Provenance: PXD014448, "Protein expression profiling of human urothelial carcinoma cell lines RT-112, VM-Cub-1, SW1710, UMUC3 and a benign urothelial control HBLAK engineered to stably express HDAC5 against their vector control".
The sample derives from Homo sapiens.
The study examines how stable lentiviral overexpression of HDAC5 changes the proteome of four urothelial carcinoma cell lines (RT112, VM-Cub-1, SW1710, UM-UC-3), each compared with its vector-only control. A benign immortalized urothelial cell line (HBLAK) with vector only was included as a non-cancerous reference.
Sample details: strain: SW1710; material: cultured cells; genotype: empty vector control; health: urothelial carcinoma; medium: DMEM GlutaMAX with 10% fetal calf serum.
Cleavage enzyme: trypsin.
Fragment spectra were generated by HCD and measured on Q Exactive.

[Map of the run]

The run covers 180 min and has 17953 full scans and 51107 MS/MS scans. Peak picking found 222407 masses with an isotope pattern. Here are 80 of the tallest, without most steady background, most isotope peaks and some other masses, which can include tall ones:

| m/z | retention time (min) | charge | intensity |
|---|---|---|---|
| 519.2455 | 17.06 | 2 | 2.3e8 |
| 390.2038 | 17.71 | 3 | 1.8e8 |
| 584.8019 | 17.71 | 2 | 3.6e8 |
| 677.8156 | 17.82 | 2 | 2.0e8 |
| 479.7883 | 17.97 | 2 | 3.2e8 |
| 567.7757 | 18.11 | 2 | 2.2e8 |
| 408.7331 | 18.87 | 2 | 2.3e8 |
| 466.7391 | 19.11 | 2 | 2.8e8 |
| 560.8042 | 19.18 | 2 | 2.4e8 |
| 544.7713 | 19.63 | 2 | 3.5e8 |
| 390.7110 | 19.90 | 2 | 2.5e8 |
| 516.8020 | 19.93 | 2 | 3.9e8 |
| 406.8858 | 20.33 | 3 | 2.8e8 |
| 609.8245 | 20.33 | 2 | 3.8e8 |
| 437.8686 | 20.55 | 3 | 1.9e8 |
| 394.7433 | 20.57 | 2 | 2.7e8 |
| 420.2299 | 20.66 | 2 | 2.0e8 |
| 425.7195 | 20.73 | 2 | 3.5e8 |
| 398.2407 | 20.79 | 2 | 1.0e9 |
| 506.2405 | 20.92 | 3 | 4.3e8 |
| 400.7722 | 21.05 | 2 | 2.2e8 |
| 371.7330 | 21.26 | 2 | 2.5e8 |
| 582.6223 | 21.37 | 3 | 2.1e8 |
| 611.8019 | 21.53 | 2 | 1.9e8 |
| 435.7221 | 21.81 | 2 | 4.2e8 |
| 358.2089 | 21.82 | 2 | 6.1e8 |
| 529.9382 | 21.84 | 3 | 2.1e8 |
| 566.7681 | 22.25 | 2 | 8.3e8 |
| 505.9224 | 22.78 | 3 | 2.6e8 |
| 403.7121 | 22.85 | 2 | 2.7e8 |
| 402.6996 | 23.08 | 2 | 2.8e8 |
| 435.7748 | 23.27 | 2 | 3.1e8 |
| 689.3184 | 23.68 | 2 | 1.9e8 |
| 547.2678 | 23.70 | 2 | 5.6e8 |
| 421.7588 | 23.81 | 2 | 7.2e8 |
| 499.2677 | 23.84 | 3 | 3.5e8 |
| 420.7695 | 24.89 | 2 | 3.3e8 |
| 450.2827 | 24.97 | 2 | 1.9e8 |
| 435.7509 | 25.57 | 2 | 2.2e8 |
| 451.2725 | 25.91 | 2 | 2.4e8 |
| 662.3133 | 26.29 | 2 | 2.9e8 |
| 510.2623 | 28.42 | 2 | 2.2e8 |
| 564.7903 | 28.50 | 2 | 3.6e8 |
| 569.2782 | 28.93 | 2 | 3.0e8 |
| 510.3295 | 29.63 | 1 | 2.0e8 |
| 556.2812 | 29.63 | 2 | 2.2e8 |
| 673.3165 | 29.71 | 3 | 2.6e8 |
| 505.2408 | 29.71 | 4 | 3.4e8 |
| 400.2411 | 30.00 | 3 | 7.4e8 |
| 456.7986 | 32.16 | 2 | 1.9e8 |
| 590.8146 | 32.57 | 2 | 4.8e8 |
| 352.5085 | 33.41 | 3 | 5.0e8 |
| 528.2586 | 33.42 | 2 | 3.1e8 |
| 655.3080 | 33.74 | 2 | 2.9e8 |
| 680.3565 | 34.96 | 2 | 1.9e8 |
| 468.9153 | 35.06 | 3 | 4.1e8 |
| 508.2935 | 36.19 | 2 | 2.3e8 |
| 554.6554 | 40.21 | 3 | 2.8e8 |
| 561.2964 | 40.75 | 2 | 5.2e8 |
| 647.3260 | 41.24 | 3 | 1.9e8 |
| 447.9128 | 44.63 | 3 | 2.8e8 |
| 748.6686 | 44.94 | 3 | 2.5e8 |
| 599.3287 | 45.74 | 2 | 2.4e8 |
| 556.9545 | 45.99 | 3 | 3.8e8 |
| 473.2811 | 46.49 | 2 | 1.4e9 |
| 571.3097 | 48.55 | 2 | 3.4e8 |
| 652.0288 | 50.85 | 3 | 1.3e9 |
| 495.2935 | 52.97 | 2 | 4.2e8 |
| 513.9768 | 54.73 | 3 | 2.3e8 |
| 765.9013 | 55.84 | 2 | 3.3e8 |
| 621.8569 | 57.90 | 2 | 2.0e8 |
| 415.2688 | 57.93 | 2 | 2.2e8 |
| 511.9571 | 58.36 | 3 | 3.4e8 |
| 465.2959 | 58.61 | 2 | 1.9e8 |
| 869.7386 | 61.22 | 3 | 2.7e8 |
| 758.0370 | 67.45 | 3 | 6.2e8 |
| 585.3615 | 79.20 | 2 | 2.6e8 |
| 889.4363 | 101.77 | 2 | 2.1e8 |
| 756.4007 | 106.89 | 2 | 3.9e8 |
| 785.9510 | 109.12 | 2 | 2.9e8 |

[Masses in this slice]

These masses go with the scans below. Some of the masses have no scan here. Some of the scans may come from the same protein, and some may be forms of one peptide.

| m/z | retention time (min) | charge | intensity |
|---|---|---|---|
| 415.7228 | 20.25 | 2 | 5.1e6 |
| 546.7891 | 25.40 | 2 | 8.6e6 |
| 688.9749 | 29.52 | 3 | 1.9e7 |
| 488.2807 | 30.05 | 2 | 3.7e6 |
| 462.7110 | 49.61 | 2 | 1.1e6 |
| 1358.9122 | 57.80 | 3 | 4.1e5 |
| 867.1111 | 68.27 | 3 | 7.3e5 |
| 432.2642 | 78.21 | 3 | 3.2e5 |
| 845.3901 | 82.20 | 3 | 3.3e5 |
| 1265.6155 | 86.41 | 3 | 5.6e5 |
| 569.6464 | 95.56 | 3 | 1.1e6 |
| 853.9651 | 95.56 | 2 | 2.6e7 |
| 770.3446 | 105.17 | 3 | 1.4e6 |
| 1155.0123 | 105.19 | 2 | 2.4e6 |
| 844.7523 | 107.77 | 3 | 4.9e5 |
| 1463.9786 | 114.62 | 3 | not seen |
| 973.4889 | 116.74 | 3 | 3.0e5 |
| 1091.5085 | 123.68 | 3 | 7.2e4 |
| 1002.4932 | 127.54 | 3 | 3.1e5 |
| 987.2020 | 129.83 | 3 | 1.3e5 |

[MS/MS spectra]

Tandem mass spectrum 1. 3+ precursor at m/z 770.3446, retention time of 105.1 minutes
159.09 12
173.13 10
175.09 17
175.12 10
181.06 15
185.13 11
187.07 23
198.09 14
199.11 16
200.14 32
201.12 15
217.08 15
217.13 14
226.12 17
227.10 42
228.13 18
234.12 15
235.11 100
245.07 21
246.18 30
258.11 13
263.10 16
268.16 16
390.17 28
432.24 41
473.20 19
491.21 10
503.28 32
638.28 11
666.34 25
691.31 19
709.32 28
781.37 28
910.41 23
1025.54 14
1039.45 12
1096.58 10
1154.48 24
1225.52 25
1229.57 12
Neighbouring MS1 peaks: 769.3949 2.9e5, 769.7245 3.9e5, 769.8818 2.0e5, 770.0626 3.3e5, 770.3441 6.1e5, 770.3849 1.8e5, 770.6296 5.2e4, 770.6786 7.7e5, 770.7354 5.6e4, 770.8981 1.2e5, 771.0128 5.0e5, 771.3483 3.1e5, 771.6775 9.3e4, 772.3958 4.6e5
Fragment ions:
int AI	185.13
int AD	187.07
int PE-28	199.11
int DE-28	217.08
int PE	227.10
a2	235.11
int DE	245.07
y2	246.18
int AGE	258.11
b2	263.10
int PEY	390.17
y4	432.24
int PEYT	491.21
y5	503.28
int PEYTF	638.28
y6	666.34
int PEYTFA	709.32
y7	781.37
y8	910.41
y9	1039.45
y10	1154.48
y11	1225.52
Candidates, best first:
- DFPEYTFAIADEEDYAGEVK (99%)
Protein: Protein disulfide-isomerase A4 (PDIA4, P13667)

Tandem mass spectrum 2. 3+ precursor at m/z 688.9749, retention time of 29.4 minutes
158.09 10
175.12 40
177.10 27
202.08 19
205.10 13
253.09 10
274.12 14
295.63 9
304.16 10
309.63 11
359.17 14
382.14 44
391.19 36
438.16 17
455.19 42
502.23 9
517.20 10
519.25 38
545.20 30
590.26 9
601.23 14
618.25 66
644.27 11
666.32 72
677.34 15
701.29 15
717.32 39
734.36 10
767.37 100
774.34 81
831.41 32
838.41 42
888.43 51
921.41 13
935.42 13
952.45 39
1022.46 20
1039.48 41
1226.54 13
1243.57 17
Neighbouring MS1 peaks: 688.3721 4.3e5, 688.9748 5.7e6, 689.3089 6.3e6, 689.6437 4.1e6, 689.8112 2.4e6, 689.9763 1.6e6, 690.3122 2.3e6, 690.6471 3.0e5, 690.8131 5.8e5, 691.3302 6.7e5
Fragment ions:
y1-17	158.09
y1	175.12
b7(2+)	359.17
b7	717.32
b8	774.34
y17(2+)	935.42
Candidates, best first:
- HGDGGRHGDGYRHPESSSR isolated at M+1 (60%)
Protein: ATP-dependent RNA helicase DDX42 (DDX42, Q86XP3), if the peptide is right

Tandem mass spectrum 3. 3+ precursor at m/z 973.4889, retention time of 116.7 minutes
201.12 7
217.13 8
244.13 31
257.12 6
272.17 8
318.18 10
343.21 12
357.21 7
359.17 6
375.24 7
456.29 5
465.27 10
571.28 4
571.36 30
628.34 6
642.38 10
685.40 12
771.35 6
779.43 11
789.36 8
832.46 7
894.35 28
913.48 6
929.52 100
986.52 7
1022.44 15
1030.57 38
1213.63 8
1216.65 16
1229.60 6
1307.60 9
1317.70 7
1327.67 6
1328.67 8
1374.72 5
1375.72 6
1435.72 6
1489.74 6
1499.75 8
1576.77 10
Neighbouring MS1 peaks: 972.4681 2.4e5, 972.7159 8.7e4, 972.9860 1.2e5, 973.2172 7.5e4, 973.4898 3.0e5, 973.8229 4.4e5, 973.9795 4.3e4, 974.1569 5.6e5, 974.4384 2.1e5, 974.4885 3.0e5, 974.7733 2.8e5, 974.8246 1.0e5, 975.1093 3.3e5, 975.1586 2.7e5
Fragment ions:
y2	272.17
y3	343.21
y4	456.29
b6	571.28
y5	642.38
y6	779.43
y10	1213.63
y11	1327.67
y11 isotope	1328.67
y13	1499.75
Candidates, best first:
- TGLDSPTGIDFSDITANSFTVHWIAPR (90%)
Protein: Fibronectin (FN1, P02751)
Likely co-fragmented peptide: SGVISDTELQQALSNGTWTPFNPVTVR/3 at m/z 973.16, with b3 244.13, b4 357.21, y3 375.24, y5 571.36, y6 685.40, b8 789.36, y8 929.52, y9 1030.57, y10 1216.65, b12 1229.60, y11 1317.70, y12 1374.72

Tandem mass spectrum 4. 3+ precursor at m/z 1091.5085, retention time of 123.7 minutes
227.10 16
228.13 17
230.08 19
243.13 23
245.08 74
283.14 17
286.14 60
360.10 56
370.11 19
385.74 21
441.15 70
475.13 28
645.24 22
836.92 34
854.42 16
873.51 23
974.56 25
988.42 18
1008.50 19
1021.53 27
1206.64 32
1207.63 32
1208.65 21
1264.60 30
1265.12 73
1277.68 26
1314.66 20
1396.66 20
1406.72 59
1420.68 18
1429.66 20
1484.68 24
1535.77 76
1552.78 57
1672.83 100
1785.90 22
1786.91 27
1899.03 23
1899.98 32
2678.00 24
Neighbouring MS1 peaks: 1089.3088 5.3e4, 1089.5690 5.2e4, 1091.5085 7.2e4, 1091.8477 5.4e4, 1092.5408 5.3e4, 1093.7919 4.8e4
Fragment ions: none made
Candidates, best first: no peptide assigned

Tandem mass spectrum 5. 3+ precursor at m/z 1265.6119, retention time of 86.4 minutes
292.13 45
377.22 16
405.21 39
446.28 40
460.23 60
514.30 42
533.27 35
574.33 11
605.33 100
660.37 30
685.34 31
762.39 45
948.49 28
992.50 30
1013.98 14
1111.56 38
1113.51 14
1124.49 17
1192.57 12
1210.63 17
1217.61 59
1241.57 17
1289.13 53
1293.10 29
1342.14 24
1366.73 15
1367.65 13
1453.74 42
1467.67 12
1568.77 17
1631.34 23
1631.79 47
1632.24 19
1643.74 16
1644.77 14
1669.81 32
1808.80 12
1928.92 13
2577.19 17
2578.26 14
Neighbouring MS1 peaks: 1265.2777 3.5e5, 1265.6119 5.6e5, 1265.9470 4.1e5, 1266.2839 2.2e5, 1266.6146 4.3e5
Fragment ions:
int YQ	292.13
a4	377.22
b4	405.21
y3	446.28
int PQPH	460.23
b5	533.27
y4	574.33
int PQPHPQ	685.34
y6	762.39
y8	948.49
b9	992.50
y9	1111.56
y10	1210.63
b11	1217.61
y23(2+)	1289.13
b25(2+)	1342.14
y12	1366.73
y13	1453.74
y14	1568.77
y15	1669.81
y17	1928.92
y23	2577.19
Candidates, best first:
- AAVYQPQPHPQPPPYGHC(+57.02)VTDSGVVYSVGMQWLK isolated at M+1 (85%)
Protein: Fibronectin (FN1, P02751)

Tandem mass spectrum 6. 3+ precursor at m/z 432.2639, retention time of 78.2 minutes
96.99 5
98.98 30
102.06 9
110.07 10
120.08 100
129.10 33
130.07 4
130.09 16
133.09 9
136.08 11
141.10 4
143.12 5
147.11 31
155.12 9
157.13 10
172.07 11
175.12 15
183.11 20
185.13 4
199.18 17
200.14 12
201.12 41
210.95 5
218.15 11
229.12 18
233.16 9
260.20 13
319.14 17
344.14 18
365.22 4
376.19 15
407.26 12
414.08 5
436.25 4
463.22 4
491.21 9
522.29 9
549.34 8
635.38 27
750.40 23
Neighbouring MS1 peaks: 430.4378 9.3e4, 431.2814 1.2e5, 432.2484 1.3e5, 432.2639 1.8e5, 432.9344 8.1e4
Fragment ions:
F immonium	120.08
y1-18	129.10
y1-17	130.09
Y immonium	136.08
y1	147.11
int LA-28	157.13
y3(2+)	183.11
int LA	185.13
y2-18	200.14
y2-17	201.12
y2	218.15
int DI	229.12
y3	365.22
y4	436.25
y5	549.34
Candidates, best first:
- KILYDILAFAK (99%)
Protein: DnaJ homolog subfamily C member 10 (DNAJC10, Q8IXB1)

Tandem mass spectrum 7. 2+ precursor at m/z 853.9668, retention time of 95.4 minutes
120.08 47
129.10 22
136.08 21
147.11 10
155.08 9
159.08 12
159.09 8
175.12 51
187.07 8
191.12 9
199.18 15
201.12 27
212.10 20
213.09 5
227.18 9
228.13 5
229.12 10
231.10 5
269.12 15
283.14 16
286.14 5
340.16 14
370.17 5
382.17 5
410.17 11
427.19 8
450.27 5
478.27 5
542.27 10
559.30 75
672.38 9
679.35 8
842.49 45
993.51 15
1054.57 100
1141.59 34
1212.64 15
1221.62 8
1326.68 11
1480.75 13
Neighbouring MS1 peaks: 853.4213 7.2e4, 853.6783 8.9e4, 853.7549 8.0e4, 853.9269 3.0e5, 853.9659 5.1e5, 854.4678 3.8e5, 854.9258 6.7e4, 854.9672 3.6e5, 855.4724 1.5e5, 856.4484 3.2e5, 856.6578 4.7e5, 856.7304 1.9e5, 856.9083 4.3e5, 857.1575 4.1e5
Fragment ions:
int GP	155.08
int AS	159.08
W immonium	159.09
y1	175.12
a2	199.18
int PN	212.10
int PD	213.09
b2	227.18
int GPN	269.12
int PNA	283.14
int DGL	286.14
int GPNA	340.16
int PNAS	370.17
b5-17	478.27
y4-17	542.27
y4	559.30
y5	672.38
y7	842.49
y9	1054.57
y10	1141.59
y11	1212.64
y12	1326.68
y14	1480.75
Candidates, best first:
- LLGPNASPDGLIPWTR (99%)
Protein: Signal transducer and activator of transcription 1-alpha/beta (STAT1, P42224)

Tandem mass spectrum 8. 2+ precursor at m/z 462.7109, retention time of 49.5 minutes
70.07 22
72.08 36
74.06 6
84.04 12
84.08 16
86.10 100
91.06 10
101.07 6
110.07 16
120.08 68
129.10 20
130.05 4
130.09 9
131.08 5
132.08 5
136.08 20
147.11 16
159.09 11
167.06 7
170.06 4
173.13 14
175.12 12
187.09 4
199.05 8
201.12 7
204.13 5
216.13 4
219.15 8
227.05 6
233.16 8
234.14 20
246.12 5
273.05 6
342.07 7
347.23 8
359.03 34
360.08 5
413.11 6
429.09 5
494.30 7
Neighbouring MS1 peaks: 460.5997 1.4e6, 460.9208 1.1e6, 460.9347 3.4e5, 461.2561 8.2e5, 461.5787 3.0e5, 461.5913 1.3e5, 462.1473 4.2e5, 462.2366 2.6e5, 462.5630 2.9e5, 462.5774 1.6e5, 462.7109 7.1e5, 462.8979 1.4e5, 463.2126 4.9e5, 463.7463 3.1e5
Fragment ions:
E-18 immonium	84.04
K-17 immonium	84.08
L/I immonium	86.10
F immonium	120.08
y1-18	129.10
y1-17	130.09
y1	147.11
int LS-28	173.13
int LS	201.12
y2-18	216.13
y2	234.14
b2	273.05
b3-18	342.07
y3	347.23
b4-18	413.11
y4	494.30
Candidates, best first:
- C(+39.99)ESAFLSK (75%)
Protein: Large ribosomal subunit protein eL24 (RPL24, P83731), if the peptide is right

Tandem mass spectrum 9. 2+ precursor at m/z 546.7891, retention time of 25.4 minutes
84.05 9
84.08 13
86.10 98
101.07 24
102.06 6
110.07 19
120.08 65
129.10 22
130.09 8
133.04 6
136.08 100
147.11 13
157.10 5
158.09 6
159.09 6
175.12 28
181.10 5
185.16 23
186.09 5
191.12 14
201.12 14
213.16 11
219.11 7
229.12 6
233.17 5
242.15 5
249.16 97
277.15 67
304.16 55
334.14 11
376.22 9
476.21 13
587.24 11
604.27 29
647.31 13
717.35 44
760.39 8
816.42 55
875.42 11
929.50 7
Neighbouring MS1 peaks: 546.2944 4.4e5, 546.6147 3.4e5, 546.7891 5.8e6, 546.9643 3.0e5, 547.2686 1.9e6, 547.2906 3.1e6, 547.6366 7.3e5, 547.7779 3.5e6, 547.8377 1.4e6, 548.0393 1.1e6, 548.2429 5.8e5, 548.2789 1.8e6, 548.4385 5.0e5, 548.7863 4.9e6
Fragment ions:
E-18 immonium	84.05
L/I immonium	86.10
Q immonium	101.07
E immonium	102.06
Y immonium	136.08
y1-17	158.09
y1	175.12
int LV-28	185.16
int QG	186.09
int LV	213.16
int IQ	242.15
a2	249.16
b2	277.15
y2	304.16
b3	376.22
y4	476.21
y5-17	587.24
y5	604.27
y6	717.35
y7	816.42
y8	929.50
Candidates, best first:
- YLVIQGDER (99%)
Protein: Epidermal growth factor receptor (EGFR, P00533)
Likely co-fragmented peptide: FADLSEAANR/2 at m/z 547.27, with b2 219.11, b3 334.14, y6 647.31, y7 760.39, y8 875.42

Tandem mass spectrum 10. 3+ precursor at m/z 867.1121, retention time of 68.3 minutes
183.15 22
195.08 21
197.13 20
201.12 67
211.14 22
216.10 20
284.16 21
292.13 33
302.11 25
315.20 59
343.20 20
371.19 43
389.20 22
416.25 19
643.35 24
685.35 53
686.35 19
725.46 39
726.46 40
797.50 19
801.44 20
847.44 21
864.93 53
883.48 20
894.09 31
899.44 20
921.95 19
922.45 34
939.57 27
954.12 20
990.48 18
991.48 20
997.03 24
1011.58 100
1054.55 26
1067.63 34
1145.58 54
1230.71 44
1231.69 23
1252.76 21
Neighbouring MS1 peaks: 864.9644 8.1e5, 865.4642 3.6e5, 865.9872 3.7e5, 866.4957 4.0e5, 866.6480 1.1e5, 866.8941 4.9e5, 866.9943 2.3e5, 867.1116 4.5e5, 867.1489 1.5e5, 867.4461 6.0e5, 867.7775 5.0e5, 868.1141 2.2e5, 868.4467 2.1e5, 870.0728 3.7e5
Fragment ions: none made
Candidates, best first: unidentified

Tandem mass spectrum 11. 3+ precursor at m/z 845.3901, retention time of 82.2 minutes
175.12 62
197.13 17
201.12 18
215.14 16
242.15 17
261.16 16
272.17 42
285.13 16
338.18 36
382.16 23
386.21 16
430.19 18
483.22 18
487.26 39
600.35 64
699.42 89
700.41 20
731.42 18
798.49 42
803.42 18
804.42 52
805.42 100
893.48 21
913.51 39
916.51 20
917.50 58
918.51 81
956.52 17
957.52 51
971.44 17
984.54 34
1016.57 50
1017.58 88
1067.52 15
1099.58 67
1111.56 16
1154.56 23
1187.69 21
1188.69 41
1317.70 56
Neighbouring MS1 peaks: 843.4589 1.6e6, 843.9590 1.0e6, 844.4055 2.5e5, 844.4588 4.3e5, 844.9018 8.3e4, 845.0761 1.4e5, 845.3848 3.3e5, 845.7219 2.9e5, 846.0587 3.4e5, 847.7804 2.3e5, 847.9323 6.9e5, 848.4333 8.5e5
Fragment ions:
y1	175.12
y2	272.17
y3	386.21
b4-18	483.22
y4	487.26
y5	600.35
y6	699.42
y7	798.49
y8	913.51
y9	984.54
y10	1099.58
Candidates, best first:
- QDEKC(+57.02)DYYFSVDADVVLTNPR (99%)
Protein: Procollagen-lysine,2-oxoglutarate 5-dioxygenase 2 (PLOD2, O00469)

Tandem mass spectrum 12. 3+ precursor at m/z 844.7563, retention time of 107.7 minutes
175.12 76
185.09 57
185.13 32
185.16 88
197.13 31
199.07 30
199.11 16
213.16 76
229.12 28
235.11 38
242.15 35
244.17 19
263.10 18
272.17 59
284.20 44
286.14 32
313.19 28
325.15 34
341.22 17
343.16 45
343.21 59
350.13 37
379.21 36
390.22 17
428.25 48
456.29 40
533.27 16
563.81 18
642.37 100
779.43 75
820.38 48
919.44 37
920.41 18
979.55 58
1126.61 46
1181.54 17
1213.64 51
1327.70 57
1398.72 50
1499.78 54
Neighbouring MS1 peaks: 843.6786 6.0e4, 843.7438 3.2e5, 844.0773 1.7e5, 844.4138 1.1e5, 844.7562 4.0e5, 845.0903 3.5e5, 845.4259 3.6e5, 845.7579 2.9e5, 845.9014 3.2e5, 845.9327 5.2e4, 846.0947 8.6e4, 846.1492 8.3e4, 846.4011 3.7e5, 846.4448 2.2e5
Against scan 3, the neutral mass is about 386.20 Da lighter. Shared peaks include scan 3's y2, y3, y4, y5, y6, y10 and y13.
Fragment ions:
y1	175.12
b2	185.09
int IA	185.13
int PT	199.11
int ID	229.12
int FS	235.11
int DF	263.10
y2	272.17
b3	286.14
b4-18	325.15
b4	343.16
y3	343.21
int DFS	350.13
y6(2+)	390.22
y4	456.29
y9(2+)	563.81
y5	642.37
y6	779.43
b9	920.41
y8	979.55
y9	1126.61
y10	1213.64
y11	1327.70
y12	1398.72
y13	1499.78
Candidates, best first:
- SPTGIDFSDITANSFTVHWIAPR (99%)
Protein: Fibronectin (FN1, P02751)

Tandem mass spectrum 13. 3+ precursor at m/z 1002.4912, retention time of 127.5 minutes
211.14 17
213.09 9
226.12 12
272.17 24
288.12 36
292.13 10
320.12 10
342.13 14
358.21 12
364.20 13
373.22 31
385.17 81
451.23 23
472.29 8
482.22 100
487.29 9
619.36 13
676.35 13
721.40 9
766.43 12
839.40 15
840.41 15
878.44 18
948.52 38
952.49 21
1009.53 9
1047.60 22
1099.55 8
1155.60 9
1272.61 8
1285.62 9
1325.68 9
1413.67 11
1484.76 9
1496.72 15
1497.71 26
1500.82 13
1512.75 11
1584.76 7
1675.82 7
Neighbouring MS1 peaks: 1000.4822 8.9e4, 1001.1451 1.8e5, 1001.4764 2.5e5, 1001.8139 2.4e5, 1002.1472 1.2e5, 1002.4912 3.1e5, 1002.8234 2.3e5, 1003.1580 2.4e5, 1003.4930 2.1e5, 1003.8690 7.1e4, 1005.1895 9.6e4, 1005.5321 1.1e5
Fragment ions:
y3	288.12
int PLF	358.21
y4	385.17
y5	482.22
b8	878.44
b11	1285.62
b12	1413.67
a13	1484.76
b13	1512.75
b14	1675.82
Candidates, best first:
- ASFSDTLRPYFQVYQYSPLFLPPPGD (90%)
Protein: E3 ubiquitin-protein ligase TRIM38 (TRIM38, O00635)

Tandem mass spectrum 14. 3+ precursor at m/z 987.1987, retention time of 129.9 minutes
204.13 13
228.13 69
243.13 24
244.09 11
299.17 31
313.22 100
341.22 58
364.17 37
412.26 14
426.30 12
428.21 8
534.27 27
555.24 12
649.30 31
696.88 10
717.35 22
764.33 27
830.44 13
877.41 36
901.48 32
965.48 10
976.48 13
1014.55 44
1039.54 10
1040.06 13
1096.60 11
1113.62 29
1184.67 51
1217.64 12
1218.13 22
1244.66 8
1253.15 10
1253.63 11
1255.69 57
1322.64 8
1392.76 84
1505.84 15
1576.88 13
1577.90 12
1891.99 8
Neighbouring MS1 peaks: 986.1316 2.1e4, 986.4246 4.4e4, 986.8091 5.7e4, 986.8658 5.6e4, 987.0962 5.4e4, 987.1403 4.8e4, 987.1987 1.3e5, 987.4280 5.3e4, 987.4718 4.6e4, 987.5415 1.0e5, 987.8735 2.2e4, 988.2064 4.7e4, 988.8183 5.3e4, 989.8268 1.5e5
Fragment ions:
b3	228.13
int EL	243.13
int NE	244.09
int AIN	299.17
a4	313.22
b4	341.22
int IAIN	412.26
int AINE	428.21
y13(2+)	696.88
y6	717.35
y7	830.44
y8	901.48
y9	1014.55
y20(2+)	1039.54
y10-17	1096.60
y10	1113.62
y11	1184.67
y23(2+)	1218.13
y24-18(2+)	1244.66
y24(2+)	1253.63
y12	1255.69
y13	1392.76
y14	1505.84
y15	1576.88
y18	1891.99
Candidates, best first:
- IGGILAN(+0.98)ELSVDEAALHAAVIAINEAIDR (50%)
- IGGILANELSVDEAALHAAVIAINEAIDR isolated at M+1 (45%)
The extra dalton could be deamidation or an isotope peak.
Protein: Ras GTPase-activating-like protein IQGAP1 (IQGAP1, P46940)

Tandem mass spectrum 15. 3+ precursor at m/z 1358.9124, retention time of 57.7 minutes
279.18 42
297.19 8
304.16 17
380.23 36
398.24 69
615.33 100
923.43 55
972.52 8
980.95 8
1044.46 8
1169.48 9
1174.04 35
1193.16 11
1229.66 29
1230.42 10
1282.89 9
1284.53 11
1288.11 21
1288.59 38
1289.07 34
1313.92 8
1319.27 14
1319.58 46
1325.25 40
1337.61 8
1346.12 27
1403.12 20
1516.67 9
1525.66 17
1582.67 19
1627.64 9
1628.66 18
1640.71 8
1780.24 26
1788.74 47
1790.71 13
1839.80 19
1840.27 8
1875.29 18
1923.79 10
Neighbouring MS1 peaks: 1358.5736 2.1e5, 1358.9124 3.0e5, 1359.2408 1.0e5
Fragment ions: none made
Candidates, best first: not identified

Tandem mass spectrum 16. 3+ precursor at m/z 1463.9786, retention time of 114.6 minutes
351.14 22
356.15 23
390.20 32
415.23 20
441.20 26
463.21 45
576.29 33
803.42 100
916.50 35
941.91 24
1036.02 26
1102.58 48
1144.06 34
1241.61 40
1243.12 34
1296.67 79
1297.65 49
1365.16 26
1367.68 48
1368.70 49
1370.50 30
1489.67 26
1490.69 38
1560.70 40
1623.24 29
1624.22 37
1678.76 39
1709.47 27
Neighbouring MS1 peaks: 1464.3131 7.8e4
Fragment ions:
int PEE	356.15
y3	463.21
y4	576.29
y6	803.42
y7	916.50
y18(2+)	1036.02
y8	1102.58
y23(2+)	1243.12
y10	1296.67
y25(2+)	1365.16
y11	1367.68
Candidates, best first:
- ADC(+57.02)EGPEEQQGAEEEEDGAASQGGLYEAIAGHWIQVLQC(+57.02)R isolated at M+2 (85%)
Protein: Prolyl 3-hydroxylase 3 (P3H3, Q8IVL6)

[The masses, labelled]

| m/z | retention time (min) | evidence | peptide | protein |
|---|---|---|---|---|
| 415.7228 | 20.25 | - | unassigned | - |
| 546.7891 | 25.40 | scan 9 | YLVIQGDER | EGFR |
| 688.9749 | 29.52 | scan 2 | HGDGGRHGDGYRHPESSSR isolated at M+1 (uncertain) | DDX42, if the peptide is right |
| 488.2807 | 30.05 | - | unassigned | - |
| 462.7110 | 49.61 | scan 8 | C(+39.99)ESAFLSK (uncertain) | RPL24, if the peptide is right |
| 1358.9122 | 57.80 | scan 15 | unassigned | - |
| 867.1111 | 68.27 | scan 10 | unassigned | - |
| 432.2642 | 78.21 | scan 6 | KILYDILAFAK | DNAJC10 |
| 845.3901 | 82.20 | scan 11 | QDEKC(+57.02)DYYFSVDADVVLTNPR | PLOD2 |
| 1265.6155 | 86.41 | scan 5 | AAVYQPQPHPQPPPYGHC(+57.02)VTDSGVVYSVGMQWLK isolated at M+1 | FN1 |
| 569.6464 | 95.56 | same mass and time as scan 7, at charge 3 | LLGPNASPDGLIPWTR | STAT1 |
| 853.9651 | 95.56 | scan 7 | LLGPNASPDGLIPWTR | STAT1 |
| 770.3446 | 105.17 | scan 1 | DFPEYTFAIADEEDYAGEVK | PDIA4 |
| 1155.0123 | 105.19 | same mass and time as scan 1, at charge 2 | DFPEYTFAIADEEDYAGEVK | PDIA4 |
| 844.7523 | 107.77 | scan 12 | SPTGIDFSDITANSFTVHWIAPR | FN1 |
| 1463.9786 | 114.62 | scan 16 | ADC(+57.02)EGPEEQQGAEEEEDGAASQGGLYEAIAGHWIQVLQC(+57.02)R isolated at M+2 | P3H3 |
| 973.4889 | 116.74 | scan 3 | TGLDSPTGIDFSDITANSFTVHWIAPR | FN1 |
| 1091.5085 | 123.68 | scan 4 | unassigned | - |
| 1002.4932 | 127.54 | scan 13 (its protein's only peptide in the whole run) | ASFSDTLRPYFQVYQYSPLFLPPPGD | TRIM38 (rests on one peptide) |
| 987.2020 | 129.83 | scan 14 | IGGILAN(+0.98)ELSVDEAALHAAVIAINEAIDR (uncertain) | IQGAP1 |

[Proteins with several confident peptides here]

- Scans 3, 5 and 12: 3 peptides of Fibronectin (FN1, P02751). These scans cover residues 291-324 and 1447-1473 of its 2477 residues.